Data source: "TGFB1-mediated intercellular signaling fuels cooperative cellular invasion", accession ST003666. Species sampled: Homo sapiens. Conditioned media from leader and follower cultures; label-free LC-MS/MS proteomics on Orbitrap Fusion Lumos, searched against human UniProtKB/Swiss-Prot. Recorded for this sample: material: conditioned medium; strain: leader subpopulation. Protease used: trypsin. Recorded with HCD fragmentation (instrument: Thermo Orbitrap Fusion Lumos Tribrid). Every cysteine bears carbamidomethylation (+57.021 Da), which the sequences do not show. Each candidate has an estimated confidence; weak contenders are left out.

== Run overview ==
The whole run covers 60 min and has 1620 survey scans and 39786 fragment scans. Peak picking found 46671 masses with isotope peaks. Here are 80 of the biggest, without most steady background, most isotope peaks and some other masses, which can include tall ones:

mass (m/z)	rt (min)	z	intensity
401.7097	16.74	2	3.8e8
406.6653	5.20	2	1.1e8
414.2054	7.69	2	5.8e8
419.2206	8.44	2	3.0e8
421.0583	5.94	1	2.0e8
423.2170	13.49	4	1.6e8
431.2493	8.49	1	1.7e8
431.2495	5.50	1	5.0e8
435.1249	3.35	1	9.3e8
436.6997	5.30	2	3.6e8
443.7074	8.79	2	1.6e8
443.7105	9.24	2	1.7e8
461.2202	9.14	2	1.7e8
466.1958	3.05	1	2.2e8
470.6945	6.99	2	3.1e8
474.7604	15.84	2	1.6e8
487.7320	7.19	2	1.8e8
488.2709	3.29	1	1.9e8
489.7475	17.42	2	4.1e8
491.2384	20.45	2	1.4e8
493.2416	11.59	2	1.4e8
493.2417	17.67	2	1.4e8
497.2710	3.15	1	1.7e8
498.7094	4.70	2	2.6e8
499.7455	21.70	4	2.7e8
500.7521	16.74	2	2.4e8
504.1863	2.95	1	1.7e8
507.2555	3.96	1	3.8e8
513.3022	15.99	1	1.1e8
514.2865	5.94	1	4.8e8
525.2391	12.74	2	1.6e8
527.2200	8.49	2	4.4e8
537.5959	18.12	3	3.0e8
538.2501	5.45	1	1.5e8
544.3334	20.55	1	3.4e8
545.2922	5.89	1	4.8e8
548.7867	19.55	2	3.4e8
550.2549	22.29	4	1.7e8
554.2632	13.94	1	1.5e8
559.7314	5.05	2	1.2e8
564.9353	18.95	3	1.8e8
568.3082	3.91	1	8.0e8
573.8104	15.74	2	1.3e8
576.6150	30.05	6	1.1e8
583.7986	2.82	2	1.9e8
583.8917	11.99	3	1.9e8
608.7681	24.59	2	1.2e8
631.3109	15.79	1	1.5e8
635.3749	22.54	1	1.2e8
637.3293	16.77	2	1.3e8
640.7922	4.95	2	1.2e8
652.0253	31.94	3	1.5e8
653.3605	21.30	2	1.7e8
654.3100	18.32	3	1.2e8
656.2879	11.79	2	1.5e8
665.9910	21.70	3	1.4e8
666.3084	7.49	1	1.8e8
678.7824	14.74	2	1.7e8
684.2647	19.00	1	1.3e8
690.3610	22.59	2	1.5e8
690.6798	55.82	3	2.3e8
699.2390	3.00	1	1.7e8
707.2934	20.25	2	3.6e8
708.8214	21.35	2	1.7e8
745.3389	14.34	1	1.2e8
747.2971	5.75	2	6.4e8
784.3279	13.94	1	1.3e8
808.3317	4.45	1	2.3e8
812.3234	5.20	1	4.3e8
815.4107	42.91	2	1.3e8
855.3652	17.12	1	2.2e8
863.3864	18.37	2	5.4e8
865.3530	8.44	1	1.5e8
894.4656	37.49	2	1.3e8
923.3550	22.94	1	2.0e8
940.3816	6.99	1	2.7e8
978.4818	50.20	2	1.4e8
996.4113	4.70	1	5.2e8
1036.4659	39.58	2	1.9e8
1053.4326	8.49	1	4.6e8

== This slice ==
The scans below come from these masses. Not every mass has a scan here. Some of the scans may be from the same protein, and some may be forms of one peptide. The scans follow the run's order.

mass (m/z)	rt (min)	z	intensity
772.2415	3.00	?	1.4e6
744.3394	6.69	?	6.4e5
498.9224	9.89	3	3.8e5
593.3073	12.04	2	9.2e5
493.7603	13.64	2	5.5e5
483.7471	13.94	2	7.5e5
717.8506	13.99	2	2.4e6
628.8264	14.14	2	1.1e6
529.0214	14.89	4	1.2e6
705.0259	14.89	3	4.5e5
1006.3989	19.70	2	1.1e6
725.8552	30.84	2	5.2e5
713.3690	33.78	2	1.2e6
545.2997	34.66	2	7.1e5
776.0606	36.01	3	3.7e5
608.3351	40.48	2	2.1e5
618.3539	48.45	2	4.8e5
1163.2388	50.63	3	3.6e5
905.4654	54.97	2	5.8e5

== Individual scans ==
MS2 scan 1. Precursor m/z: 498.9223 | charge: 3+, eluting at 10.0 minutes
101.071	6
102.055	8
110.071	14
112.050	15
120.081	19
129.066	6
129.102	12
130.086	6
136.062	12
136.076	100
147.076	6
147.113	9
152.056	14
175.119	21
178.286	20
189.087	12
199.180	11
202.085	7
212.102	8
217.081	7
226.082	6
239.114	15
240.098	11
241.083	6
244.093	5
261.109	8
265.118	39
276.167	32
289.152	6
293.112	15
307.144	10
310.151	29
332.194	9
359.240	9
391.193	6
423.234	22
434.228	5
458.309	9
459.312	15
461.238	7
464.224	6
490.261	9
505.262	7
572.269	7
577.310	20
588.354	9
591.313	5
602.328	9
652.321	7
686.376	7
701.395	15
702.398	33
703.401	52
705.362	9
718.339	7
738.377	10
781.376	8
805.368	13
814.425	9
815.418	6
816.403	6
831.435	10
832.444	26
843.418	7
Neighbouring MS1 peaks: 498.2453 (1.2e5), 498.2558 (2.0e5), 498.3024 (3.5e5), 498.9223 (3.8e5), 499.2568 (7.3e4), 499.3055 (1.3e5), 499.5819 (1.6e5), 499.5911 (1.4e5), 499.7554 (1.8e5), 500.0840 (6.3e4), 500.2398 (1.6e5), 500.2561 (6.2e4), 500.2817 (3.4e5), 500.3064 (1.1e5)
Fragment matches: y1 +K at 147.113 | y3 +GQ at 332.194 | y4 +E at 461.238 | y6 +EQ at 718.339 | y7 +S at 805.368 | b2 +TH at 239.114 | b3 +A at 310.151 | b4 +L at 423.234 | b6 +PG at 577.310 | y1-H2O at 129.102 | y1-NH3 at 130.086 | y5-NH3 at 572.269 | Imm-Q at 101.071 | Imm-E at 102.055 | Imm-H at 110.071
Putative IDs:
* THALPGLSEQEGQK [99%]
From: Glypican-1 (GPC1, P35052)

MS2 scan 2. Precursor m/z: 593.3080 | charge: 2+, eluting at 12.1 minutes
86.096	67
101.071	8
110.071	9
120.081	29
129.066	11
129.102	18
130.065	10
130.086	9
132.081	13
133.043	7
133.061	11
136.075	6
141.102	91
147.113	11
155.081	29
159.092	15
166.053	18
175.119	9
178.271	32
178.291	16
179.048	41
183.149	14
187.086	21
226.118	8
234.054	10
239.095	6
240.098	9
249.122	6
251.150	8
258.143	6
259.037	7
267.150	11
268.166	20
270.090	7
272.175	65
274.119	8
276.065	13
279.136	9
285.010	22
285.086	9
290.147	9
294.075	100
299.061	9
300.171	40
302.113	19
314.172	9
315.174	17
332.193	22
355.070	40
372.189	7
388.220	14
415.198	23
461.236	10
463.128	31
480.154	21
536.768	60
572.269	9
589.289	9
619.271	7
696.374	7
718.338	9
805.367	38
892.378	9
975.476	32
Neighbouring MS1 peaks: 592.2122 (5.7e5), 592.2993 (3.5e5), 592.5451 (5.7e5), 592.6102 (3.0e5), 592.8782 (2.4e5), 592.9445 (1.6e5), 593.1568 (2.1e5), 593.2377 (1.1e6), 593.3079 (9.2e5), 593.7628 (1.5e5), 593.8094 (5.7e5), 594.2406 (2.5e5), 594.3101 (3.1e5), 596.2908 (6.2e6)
Compared with scan 1, the neutral mass is about 309.14 Da lighter. The peaks in common include scan 1's y1, y3, y4, y6 and y7. Moved by the same mass: scan 1's b6 to 268.166 (b3 here).
Fragment matches: y1 +K at 147.113 | y3 +GQ at 332.193 | y4 +E at 461.236 | y5 +Q at 589.289 | y6 +E at 718.338 | y7 +S at 805.367 | y9 +GL at 975.476 | y10++ +P at 536.768 | b3 +LPG at 268.166 | y1-H2O at 129.102 | y1-NH3 at 130.086 | y2-NH3 at 258.143 | y5-NH3 at 572.269 | a2 at 183.149 | Imm-L/I at 86.096 | Imm-Q at 101.071
Putative IDs:
* LPGLSEQEGQK [99%]
From: Glypican-1 (GPC1, P35052)

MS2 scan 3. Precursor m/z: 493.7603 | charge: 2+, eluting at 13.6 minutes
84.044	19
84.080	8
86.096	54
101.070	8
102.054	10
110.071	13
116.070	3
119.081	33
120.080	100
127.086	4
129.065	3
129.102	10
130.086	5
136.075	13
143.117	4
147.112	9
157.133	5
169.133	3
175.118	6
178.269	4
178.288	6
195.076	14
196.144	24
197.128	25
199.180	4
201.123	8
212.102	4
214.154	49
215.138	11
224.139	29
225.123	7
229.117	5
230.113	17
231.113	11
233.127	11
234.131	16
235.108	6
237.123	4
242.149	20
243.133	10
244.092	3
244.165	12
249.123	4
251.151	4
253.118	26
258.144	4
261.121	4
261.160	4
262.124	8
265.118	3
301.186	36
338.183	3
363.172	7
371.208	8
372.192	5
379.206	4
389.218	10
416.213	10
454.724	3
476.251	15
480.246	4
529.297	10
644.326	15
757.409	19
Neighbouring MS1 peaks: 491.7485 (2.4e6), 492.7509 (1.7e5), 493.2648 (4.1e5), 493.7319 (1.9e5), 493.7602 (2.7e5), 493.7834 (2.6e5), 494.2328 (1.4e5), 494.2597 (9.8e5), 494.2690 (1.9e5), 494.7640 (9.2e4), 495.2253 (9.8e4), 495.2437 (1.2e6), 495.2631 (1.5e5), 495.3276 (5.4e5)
Fragment matches: y1 +K at 147.112 | y2 +P at 244.165 | y3 +G at 301.186 | y4 +D at 416.213 | y5 +L at 529.297 | y6 +D at 644.326 | y7 +L at 757.409 | y7++ at 379.206 | b2 +TQ at 230.113 | y1-H2O at 129.102 | y1-NH3 at 130.086 | b2-H2O at 212.102 | Imm-Q-NH3 at 84.044 | Imm-K-NH3 at 84.080 | Imm-L/I at 86.096 | Imm-Q at 101.070
Putative IDs:
* TQLDLDGPK [99%]
From: 28 kDa heat- and acid-stable phosphoprotein (PDAP1, Q13442)

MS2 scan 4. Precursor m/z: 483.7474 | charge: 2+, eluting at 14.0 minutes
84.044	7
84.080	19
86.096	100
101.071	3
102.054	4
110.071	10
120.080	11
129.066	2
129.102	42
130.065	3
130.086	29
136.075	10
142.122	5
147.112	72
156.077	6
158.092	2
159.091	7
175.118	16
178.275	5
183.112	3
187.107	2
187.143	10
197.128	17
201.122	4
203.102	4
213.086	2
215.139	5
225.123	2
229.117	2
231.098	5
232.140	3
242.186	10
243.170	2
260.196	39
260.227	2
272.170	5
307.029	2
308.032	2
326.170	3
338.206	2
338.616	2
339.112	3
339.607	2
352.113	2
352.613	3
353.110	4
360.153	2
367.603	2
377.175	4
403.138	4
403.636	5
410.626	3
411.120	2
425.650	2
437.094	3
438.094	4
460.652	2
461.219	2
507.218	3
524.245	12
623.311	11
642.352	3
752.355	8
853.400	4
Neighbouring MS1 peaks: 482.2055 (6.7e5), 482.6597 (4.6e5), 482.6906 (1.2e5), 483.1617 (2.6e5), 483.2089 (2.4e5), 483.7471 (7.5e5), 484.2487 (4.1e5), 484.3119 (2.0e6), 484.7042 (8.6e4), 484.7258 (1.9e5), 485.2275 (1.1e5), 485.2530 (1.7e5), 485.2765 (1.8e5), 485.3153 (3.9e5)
Fragment matches: y1 +R at 175.118 | y3 +SD at 377.175 | y4 +F at 524.245 | y5 +V at 623.311 | y6 +E at 752.355 | y7 +T at 853.400 | b2 +IT at 215.139 | y1-NH3 at 158.092 | y3-NH3 at 360.153 | y4-NH3 at 507.218 | b2-H2O at 197.128 | b3-H2O at 326.170 | a2 at 187.143 | Imm-E-H2O at 84.044 | Imm-L/I at 86.096 | Imm-E at 102.054 | Imm-F at 120.080
Putative IDs:
* ITEVFSDR [99%]
From: Alpha-1-antiproteinase (SERPINA1, P34955, Bos taurus), a common contaminant

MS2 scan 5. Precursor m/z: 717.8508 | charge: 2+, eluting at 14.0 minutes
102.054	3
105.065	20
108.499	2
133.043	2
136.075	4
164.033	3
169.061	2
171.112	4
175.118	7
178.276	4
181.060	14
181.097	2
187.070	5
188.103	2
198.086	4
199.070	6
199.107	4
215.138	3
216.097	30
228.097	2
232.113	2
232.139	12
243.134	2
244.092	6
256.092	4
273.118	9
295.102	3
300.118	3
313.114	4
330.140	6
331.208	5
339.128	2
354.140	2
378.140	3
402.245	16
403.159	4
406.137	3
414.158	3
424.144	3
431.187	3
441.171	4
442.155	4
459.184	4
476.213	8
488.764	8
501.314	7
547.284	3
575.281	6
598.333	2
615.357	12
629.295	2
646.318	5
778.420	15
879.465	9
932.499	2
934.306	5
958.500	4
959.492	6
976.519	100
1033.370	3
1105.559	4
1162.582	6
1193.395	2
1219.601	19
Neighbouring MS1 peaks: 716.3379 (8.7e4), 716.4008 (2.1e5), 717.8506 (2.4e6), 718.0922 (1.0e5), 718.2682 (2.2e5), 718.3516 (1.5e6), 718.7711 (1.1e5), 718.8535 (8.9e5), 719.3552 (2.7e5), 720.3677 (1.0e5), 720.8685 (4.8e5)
Fragment matches: y1 +R at 175.118 | y2 +G at 232.139 | y3 +V at 331.208 | y4 +A at 402.245 | y5 +V at 501.314 | y6 +N at 615.357 | y7 +Y at 778.420 | y8 +T at 879.465 | y9 +P at 976.519 | y9++ at 488.764 | y10 +E at 1105.559 | y11 +G at 1162.582 | y12 +G at 1219.601 | b2 +SQ at 216.097 | b3 +G at 273.118 | b4 +G at 330.140 | b5 +E at 459.184 | y6-NH3 at 598.333 | y9-H2O at 958.500 | y9-NH3 at 959.492 | b2-H2O at 198.086 | b2-NH3 at 199.070 | b3-NH3 at 256.092 | b4-NH3 at 313.114 | b5-H2O at 441.171 | b5-NH3 at 442.155 | a2 at 188.103 | a5 at 431.187 | internal-GE-H2O at 169.061 | internal-VA at 171.112 | internal-PT-H2O at 181.097 | internal-GE at 187.070 | internal-PT at 199.107 | internal-GGE at 244.092 | internal-PTYN at 476.213 | internal-PTYNV at 575.281 | internal-PTYNVA at 646.318 | Imm-E at 102.054 | Imm-Y at 136.075
Putative IDs:
* SQGGEPTYNVAVGR [99%]
From: Profilin-2 (PFN2, P35080)

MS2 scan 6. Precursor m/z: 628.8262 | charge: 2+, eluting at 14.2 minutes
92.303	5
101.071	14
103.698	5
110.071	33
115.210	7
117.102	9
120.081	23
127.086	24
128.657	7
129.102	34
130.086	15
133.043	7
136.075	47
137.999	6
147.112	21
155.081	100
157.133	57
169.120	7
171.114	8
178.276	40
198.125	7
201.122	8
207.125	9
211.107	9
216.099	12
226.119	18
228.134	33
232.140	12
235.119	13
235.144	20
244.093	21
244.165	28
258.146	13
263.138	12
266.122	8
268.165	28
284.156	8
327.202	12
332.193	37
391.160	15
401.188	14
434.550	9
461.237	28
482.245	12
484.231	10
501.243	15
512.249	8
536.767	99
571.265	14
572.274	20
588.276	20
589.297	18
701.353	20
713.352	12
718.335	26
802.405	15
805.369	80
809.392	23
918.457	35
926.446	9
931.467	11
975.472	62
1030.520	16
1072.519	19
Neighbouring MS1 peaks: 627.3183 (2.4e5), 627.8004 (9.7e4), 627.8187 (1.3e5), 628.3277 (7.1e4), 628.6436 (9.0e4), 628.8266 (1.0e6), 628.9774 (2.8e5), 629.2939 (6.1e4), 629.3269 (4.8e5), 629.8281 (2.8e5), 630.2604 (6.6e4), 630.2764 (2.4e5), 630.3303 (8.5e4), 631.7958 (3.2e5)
Relative to scan 2, this peptide measures about 71.04 Da heavier. Shared peaks include that scan's y1, y3, y4, y5, y6, y7, y9 and y10++.
Fragment matches: y1 +K at 147.112 | y3 +GQ at 332.193 | y4 +E at 461.237 | y5 +Q at 589.297 | y6 +E at 718.335 | y7 +S at 805.369 | y8 +L at 918.457 | y9 +G at 975.472 | y10 +P at 1072.519 | y10++ at 536.767 | y1-H2O at 129.102 | y1-NH3 at 130.086 | y2-NH3 at 258.146 | y5-NH3 at 572.274 | a2 at 157.133 | internal-LPG at 268.165 | Imm-Q at 101.071
Putative IDs:
* ALPGLSEQEGQK [99%]
From: Glypican-1 (GPC1, P35052)

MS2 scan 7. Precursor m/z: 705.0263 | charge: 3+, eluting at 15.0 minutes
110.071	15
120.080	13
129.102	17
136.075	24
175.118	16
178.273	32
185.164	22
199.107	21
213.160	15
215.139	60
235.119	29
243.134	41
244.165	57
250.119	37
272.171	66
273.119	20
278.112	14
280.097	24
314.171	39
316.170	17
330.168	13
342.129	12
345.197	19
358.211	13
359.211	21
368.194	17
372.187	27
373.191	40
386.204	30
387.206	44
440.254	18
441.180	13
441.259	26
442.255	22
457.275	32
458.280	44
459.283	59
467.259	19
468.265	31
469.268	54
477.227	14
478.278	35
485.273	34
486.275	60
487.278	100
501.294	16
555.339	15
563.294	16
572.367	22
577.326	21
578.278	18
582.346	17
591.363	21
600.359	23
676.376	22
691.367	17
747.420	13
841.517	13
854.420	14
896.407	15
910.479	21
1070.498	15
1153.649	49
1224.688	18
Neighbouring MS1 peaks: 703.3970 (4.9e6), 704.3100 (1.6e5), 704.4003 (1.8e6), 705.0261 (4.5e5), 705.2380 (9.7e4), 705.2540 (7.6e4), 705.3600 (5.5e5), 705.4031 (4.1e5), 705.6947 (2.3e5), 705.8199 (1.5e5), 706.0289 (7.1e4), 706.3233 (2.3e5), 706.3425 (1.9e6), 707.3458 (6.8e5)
Fragment matches: y2 +PK at 244.165 | y4 +PH at 478.278 | y5 +L at 591.363 | y7 +HL at 841.517 | y10 +PSQ at 1153.649 | y10++ at 577.326 | y11 +A at 1224.688 | b2 +IE at 243.134 | b3 +S at 330.168 | y1-H2O at 129.102 | a2 at 215.139 | Imm-H at 110.071
Putative IDs:
* IESSNAESAAPSQHLLPHPK [90%]
From: Latent-transforming growth factor beta-binding protein 3 (LTBP3, Q9NS15)

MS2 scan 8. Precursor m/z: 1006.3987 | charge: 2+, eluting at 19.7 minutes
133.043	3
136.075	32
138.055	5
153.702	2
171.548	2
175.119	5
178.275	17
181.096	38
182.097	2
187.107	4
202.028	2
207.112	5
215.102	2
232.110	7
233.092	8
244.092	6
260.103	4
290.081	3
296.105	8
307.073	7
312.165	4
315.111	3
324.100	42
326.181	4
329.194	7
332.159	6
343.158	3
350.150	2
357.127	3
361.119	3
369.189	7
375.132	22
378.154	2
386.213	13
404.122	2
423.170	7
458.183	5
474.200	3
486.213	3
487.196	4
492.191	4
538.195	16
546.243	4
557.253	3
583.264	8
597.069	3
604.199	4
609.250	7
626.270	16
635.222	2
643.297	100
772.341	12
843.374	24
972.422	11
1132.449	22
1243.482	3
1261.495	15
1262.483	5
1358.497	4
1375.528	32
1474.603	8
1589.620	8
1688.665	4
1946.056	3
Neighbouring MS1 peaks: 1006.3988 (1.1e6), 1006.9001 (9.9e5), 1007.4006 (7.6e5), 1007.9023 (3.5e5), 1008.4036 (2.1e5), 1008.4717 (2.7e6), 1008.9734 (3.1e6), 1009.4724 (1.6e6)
Fragment matches: y1 +R at 175.119 | y3 +PG at 329.194 | y4 +G at 386.213 | y5 +C at 546.243 | y6 +P at 643.297 | y7 +E at 772.341 | y8 +A at 843.374 | y9 +E at 972.422 | y10 +C at 1132.449 | y11 +E at 1261.495 | y12 +N at 1375.528 | y13 +V at 1474.603 | y14 +D at 1589.620 | b2 +YC at 324.100 | b3 +V at 423.170 | b4 +D at 538.195 | y3-NH3 at 312.165 | y4-NH3 at 369.189 | y6-NH3 at 626.270 | y11-H2O at 1243.482 | y12-NH3 at 1358.497 | a2 at 296.105 | internal-VD-CO at 187.107 | internal-VD at 215.102 | internal-CV-CO at 232.110 | internal-NE at 244.092 | internal-CV at 260.103 | internal-EC at 290.081 | internal-PCG at 315.111 | internal-VNE at 343.158 | internal-CEA at 361.119 | internal-CVD at 375.132 | internal-NEC at 404.122 | internal-CVDV at 474.200 | Imm-C(cam) at 133.043 | Imm-Y at 136.075
Putative IDs:
* YCVDVNECEAEPCGPGR [99%]
From: Latent-transforming growth factor beta-binding protein 3 (LTBP3, Q9NS15)

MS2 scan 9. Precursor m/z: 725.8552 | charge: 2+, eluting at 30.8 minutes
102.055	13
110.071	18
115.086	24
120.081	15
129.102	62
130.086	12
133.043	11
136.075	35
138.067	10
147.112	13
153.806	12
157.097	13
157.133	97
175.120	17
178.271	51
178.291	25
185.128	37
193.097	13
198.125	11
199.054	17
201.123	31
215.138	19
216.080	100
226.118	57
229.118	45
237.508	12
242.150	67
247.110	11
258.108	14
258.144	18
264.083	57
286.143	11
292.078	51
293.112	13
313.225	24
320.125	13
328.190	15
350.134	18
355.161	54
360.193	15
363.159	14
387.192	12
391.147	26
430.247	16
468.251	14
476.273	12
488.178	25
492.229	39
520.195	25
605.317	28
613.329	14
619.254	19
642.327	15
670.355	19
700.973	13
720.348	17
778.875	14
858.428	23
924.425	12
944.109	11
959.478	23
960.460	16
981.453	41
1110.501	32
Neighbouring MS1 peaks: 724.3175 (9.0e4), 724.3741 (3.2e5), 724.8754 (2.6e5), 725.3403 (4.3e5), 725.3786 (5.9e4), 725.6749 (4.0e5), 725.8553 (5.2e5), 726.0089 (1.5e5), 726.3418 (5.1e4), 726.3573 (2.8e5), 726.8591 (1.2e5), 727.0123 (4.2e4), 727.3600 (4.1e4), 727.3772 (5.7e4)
Fragment matches: y1 +K at 147.112 | y4 +SEE at 492.229 | y5 +L at 605.317 | y6 +D at 720.348 | y8 +GF at 924.425 | y9 +G at 981.453 | y10 +E at 1110.501 | b2 +AI at 185.128 | b3 +G at 242.150 | b10 at 959.478 | y1-H2O at 129.102 | y1-NH3 at 130.086 | y2-H2O at 258.144 | y3-H2O at 387.192 | a2 at 157.133 | internal-GFD at 320.125 | Imm-E at 102.055 | Imm-F at 120.081
Putative IDs:
* AIGVEGGFDLSEEK [99%]
From: Ubiquitin carboxyl-terminal hydrolase 5 (USP5, P45974)

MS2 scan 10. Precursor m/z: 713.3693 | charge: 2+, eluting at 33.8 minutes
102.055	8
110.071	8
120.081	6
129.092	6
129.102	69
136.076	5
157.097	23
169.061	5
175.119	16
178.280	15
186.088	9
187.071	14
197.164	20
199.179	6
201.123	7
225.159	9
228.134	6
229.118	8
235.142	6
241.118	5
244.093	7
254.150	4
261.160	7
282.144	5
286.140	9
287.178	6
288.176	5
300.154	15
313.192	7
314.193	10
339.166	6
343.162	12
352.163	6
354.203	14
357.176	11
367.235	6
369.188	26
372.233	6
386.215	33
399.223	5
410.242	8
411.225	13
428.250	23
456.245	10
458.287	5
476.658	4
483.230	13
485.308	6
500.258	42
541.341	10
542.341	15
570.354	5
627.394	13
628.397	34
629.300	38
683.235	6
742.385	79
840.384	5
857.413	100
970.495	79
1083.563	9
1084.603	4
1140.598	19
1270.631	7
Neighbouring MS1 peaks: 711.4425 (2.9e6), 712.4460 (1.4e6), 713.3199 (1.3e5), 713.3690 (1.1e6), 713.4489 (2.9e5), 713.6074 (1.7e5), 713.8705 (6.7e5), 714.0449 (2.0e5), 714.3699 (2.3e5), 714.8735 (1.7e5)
Fragment matches: y1 +R at 175.119 | y3 +PN at 386.215 | y4 +N at 500.258 | y5 +E at 629.300 | y6 +I at 742.385 | y7 +D at 857.413 | y8 +I at 970.495 | y10 +GL at 1140.598 | b2 +GV at 157.097 | b3 +E at 286.140 | b4 +G at 343.162 | b5 +L at 456.245 | y3-NH3 at 369.188 | y4-NH3 at 483.230 | y7-NH3 at 840.384 | a2 at 129.102 | a5 at 428.250 | internal-EG-H2O at 169.061 | internal-EG at 187.071 | internal-VE-CO at 201.123 | internal-VE at 229.118 | internal-EN at 244.093 | internal-EGL-H2O at 282.144 | internal-EGL at 300.154 | internal-IEN-H2O at 339.166 | internal-IEN at 357.176 | internal-VEGL at 399.223 | Imm-E at 102.055
Putative IDs:
* GVEGLIDIENPNR [99%]
From: 28 kDa heat- and acid-stable phosphoprotein (PDAP1, Q13442)

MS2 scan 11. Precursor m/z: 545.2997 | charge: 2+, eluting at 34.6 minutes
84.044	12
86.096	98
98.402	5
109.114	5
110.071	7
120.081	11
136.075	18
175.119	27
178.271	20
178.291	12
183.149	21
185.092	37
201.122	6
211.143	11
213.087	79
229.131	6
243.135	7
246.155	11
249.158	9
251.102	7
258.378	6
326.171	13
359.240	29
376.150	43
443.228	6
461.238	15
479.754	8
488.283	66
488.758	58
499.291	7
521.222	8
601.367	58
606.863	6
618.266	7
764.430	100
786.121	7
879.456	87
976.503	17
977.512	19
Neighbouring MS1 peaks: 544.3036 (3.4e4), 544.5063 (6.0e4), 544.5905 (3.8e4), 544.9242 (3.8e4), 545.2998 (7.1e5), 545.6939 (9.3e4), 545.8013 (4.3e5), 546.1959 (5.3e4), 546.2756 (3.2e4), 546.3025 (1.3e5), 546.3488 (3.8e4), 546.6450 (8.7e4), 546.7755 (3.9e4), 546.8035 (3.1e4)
Fragment matches: y1 +R at 175.119 | y2 +A at 246.155 | y3 +I at 359.240 | y4 +E at 488.283 | y5 +L at 601.367 | y6 +Y at 764.430 | y7 +D at 879.456 | y8 +P at 976.503 | y8++ at 488.758 | b2 +LP at 211.143 | b3 +D at 326.171 | y2-NH3 at 229.131 | y8-H2O++ at 479.754 | a2 at 183.149 | internal-PD-CO at 185.092 | internal-PD at 213.087 | internal-LE at 243.135 | internal-PDY at 376.150 | internal-DYLE at 521.222 | Imm-E-H2O at 84.044 | Imm-L/I at 86.096 | Imm-Y at 136.075 | y8 M+1 at 977.512
Putative IDs:
* LPDYLEIAR [99%]
From: Ubiquitin carboxyl-terminal hydrolase 5 (USP5, P45974)

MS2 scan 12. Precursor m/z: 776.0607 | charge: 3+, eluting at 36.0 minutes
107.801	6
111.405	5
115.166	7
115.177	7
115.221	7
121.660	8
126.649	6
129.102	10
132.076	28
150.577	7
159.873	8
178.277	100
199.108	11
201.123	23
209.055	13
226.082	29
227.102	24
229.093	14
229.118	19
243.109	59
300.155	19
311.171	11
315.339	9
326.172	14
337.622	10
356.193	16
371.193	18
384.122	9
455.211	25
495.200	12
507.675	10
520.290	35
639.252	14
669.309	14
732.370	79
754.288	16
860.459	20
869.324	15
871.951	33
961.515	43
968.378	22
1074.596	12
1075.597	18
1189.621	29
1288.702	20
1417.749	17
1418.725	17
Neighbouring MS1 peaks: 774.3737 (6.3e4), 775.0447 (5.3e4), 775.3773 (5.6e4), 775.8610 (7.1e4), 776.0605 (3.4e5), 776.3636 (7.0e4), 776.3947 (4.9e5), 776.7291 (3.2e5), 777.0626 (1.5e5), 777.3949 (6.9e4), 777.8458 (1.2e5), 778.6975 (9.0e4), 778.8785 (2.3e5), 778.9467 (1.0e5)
Fragment matches: y4 at 520.290 | y6 +PD at 732.370 | y7 +K at 860.459 | y8 +T at 961.515 | y9 +I at 1074.596 | y10 +D at 1189.621 | y11 +V at 1288.702 | y12 +E at 1417.749 | y15++ +PEV at 871.951 | b2 +NQ at 243.109 | b3 +I at 356.193 | b2-NH3 at 226.082 | internal-PE-CO at 199.108 | internal-EV-CO at 201.123 | internal-PE at 227.102 | internal-NN at 229.093 | internal-EV at 229.118 | internal-PEV at 326.172 | internal-PEVE at 455.211 | internal-PEVEVD at 669.309
Putative IDs:
* NQINNPEVEVDITKPDMTIR [99%]
From: Glypican-1 (GPC1, P35052)

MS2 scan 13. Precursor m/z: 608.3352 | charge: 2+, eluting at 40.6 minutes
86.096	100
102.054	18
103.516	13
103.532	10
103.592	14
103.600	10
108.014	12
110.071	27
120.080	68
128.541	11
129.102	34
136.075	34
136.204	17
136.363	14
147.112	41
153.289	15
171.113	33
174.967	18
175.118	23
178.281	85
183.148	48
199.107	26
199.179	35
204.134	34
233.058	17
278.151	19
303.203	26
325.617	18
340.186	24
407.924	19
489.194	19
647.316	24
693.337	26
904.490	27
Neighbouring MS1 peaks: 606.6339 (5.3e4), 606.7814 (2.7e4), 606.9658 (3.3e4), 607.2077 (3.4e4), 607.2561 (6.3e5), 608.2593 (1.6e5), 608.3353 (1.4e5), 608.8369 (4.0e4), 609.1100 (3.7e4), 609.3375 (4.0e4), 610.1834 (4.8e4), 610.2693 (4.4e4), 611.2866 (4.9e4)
Fragment matches: y1 +K at 147.112 | y2 +G at 204.134 | y3 +V at 303.203 | y8 at 904.490 | b2 +TP at 199.107 | y1-H2O at 129.102 | a2 at 171.113 | internal-PIE at 340.186 | Imm-L/I at 86.096 | Imm-E at 102.054
Putative IDs:
* TPIEIDMIVGK [99%]
From: Profilin-2 (PFN2, P35080)

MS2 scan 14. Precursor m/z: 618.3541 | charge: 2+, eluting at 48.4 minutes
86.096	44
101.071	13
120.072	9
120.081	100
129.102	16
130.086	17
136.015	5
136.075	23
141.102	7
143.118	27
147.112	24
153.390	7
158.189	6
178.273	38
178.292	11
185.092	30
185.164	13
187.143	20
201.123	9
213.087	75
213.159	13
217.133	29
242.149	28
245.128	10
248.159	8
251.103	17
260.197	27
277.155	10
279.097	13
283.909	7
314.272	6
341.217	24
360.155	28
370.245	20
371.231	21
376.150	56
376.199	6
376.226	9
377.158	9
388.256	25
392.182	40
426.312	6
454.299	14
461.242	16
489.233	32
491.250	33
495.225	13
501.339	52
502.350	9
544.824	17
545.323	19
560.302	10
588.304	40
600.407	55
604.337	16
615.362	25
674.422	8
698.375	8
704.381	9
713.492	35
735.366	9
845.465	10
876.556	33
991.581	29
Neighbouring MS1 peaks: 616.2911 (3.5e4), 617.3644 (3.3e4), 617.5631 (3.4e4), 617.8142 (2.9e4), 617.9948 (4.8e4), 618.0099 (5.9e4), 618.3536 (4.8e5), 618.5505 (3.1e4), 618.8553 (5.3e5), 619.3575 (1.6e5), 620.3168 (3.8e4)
Fragment matches: y1 +K at 147.112 | y2 +I at 260.197 | y3 +Q at 388.256 | y4 +I at 501.339 | y5 +V at 600.407 | y6 +L at 713.492 | y7 +Y at 876.556 | y8 +D at 991.581 | y9++ +P at 544.824 | b2 +FP at 245.128 | b3 +D at 360.155 | b6 +YLV at 735.366 | y1-H2O at 129.102 | y1-NH3 at 130.086 | y3-H2O at 370.245 | y3-NH3 at 371.231 | a2 at 217.133 | internal-PD-CO at 185.092 | internal-LV-CO at 185.164 | internal-PD at 213.087 | internal-LV at 213.159 | internal-IQ at 242.149 | internal-DY-CO at 251.103 | internal-YL at 277.155 | internal-DY at 279.097 | internal-VIQ at 341.217 | internal-PDY at 376.150 | internal-YLV at 376.226 | internal-DYL at 392.182 | internal-LVIQ at 454.299 | internal-PDYL at 489.233 | internal-DYLV at 491.250 | internal-PDYLV at 588.304 | Imm-L/I at 86.096 | Imm-Q at 101.071 | Imm-F at 120.081 | Imm-Y at 136.075 | y9++ M+1 at 545.323
Putative IDs:
* FPDYLVIQIK [99%]
From: Ubiquitin carboxyl-terminal hydrolase 5 (USP5, P45974)

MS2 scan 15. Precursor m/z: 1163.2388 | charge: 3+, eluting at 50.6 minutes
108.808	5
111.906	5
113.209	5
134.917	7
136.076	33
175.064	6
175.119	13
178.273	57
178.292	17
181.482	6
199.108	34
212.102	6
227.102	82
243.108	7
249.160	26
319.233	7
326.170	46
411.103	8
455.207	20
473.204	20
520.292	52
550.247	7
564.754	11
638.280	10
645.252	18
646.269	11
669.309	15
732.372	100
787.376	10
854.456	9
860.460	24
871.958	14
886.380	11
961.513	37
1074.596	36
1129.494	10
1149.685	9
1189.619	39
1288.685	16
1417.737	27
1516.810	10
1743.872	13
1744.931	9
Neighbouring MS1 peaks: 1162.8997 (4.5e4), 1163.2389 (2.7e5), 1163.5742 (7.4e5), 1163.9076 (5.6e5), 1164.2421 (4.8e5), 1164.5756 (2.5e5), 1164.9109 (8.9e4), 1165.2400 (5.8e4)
Against scan 12, the neutral mass is about 1161.53 Da heavier. Recurring here: scan 12's y6, y7, y8, y9, y10, y11, y12 and y15++.
Fragment matches: y1 +R at 175.119 | y4 +MTI at 520.292 | y6 +PD at 732.372 | y7 +K at 860.460 | y8 +T at 961.513 | y9 +I at 1074.596 | y10 +D at 1189.619 | y11 +V at 1288.685 | y12 +E at 1417.737 | y13 +V at 1516.810 | y15++ +PE at 871.958 | a2 at 249.160 | internal-PE-CO at 199.108 | internal-NP at 212.102 | internal-PE at 227.102 | internal-NQ at 243.108 | internal-PEV at 326.170 | internal-PEVM[Oxidation] at 473.204 | internal-PEVM[Oxidation]GD at 645.252 | internal-PEVEVD at 669.309 | Imm-Y at 136.076
Putative IDs:
* YLPEVM[Oxidation]GDGLANQINNPEVEVDITKPDMTIR [90%]
From: Glypican-1 (GPC1, P35052)

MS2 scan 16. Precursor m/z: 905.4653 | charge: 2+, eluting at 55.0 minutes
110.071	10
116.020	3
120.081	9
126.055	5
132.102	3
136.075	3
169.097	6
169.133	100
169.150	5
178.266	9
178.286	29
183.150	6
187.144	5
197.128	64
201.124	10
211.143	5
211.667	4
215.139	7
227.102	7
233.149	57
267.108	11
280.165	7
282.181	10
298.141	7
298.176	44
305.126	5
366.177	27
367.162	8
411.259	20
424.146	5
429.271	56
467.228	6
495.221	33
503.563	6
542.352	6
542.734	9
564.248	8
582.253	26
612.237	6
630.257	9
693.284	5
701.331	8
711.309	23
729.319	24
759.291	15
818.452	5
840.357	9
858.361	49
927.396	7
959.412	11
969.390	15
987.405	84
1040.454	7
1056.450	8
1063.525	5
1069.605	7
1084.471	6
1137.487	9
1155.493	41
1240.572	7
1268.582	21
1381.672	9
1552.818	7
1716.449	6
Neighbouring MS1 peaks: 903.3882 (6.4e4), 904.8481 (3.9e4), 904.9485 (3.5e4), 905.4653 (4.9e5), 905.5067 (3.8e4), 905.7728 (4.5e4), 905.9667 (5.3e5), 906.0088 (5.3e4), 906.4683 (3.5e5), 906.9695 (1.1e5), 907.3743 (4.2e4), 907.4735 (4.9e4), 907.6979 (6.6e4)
Fragment matches: y1 +L at 132.102 | y2 +T at 233.149 | y4 +PV at 429.271 | y5 +I at 542.352 | b3 +VEH at 366.177 | b4 +E at 495.221 | b5 +S at 582.253 | b6 +F at 729.319 | b7 +E at 858.361 | b8 +E at 987.405 | b9 +P at 1084.471 | b9++ at 542.734 | b10 +A at 1155.493 | b11 +L at 1268.582 | b12 +I at 1381.672 | y2-H2O at 215.139 | y4-H2O at 411.259 | b5-H2O at 564.248 | b6-H2O at 711.309 | b7-H2O at 840.357 | b8-H2O at 969.390 | b10-H2O at 1137.487 | a2 at 201.124 | a4 at 467.228 | a6 at 701.331 | a8 at 959.412 | internal-PA at 169.097 | internal-PV-CO at 169.133 | internal-IP-CO at 183.150 | internal-PV at 197.128 | internal-IP at 211.143 | internal-EP at 227.102 | internal-EH at 267.108 | internal-PVT-H2O at 280.165 | internal-PAL at 282.181 | internal-EPA at 298.141 | internal-PVT at 298.176 | Imm-H at 110.071 | Imm-F at 120.081
Putative IDs:
* VEHESFEEPALIPVTL [99%]
From: Nectin-2 (NECTIN2, Q92692)

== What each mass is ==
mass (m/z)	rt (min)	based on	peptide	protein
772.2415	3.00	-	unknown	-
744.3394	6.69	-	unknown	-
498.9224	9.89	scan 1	THALPGLSEQEGQK	GPC1
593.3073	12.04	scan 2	LPGLSEQEGQK	GPC1
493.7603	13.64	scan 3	TQLDLDGPK	PDAP1
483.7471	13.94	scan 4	ITEVFSDR	SERPINA1 of Bos taurus, a contaminant
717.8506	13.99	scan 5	SQGGEPTYNVAVGR	PFN2
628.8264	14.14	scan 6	ALPGLSEQEGQK	GPC1
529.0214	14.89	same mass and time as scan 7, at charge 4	IESSNAESAAPSQHLLPHPK	LTBP3
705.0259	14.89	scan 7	IESSNAESAAPSQHLLPHPK	LTBP3
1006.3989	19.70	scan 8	YCVDVNECEAEPCGPGR	LTBP3
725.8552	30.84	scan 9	AIGVEGGFDLSEEK	USP5
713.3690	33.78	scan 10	GVEGLIDIENPNR	PDAP1
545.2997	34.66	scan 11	LPDYLEIAR	USP5
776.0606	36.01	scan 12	NQINNPEVEVDITKPDMTIR	GPC1
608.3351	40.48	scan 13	TPIEIDMIVGK	PFN2
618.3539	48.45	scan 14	FPDYLVIQIK	USP5
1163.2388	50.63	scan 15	YLPEVM[Oxidation]GDGLANQINNPEVEVDITKPDMTIR	GPC1
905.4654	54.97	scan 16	VEHESFEEPALIPVTL	NECTIN2

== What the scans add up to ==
- Scans 1, 2, 6, 12 and 15: 5 peptides of Glypican-1 (GPC1, P35052). These scans cover residues 424-454 and 515-528 of its 558 residues.
- Scans 3 and 10: 2 peptides of 28 kDa heat- and acid-stable phosphoprotein (PDAP1, Q13442). These scans cover residues 76-88 and 97-105 of its 181 residues.
- Scans 5 and 13: 2 peptides of Profilin-2 (PFN2, P35080). These scans cover residues 44-54 and 92-105 of its 140 residues.
- Scans 7 and 8: 2 peptides of Latent-transforming growth factor beta-binding protein 3 (LTBP3, Q9NS15). These scans cover residues 245-264 and 613-629 of its 1303 residues.
- Scans 9, 11 and 14: 3 peptides of Ubiquitin carboxyl-terminal hydrolase 5 (USP5, P45974). These scans cover residues 100-113, 125-133 and 565-574 of its 858 residues.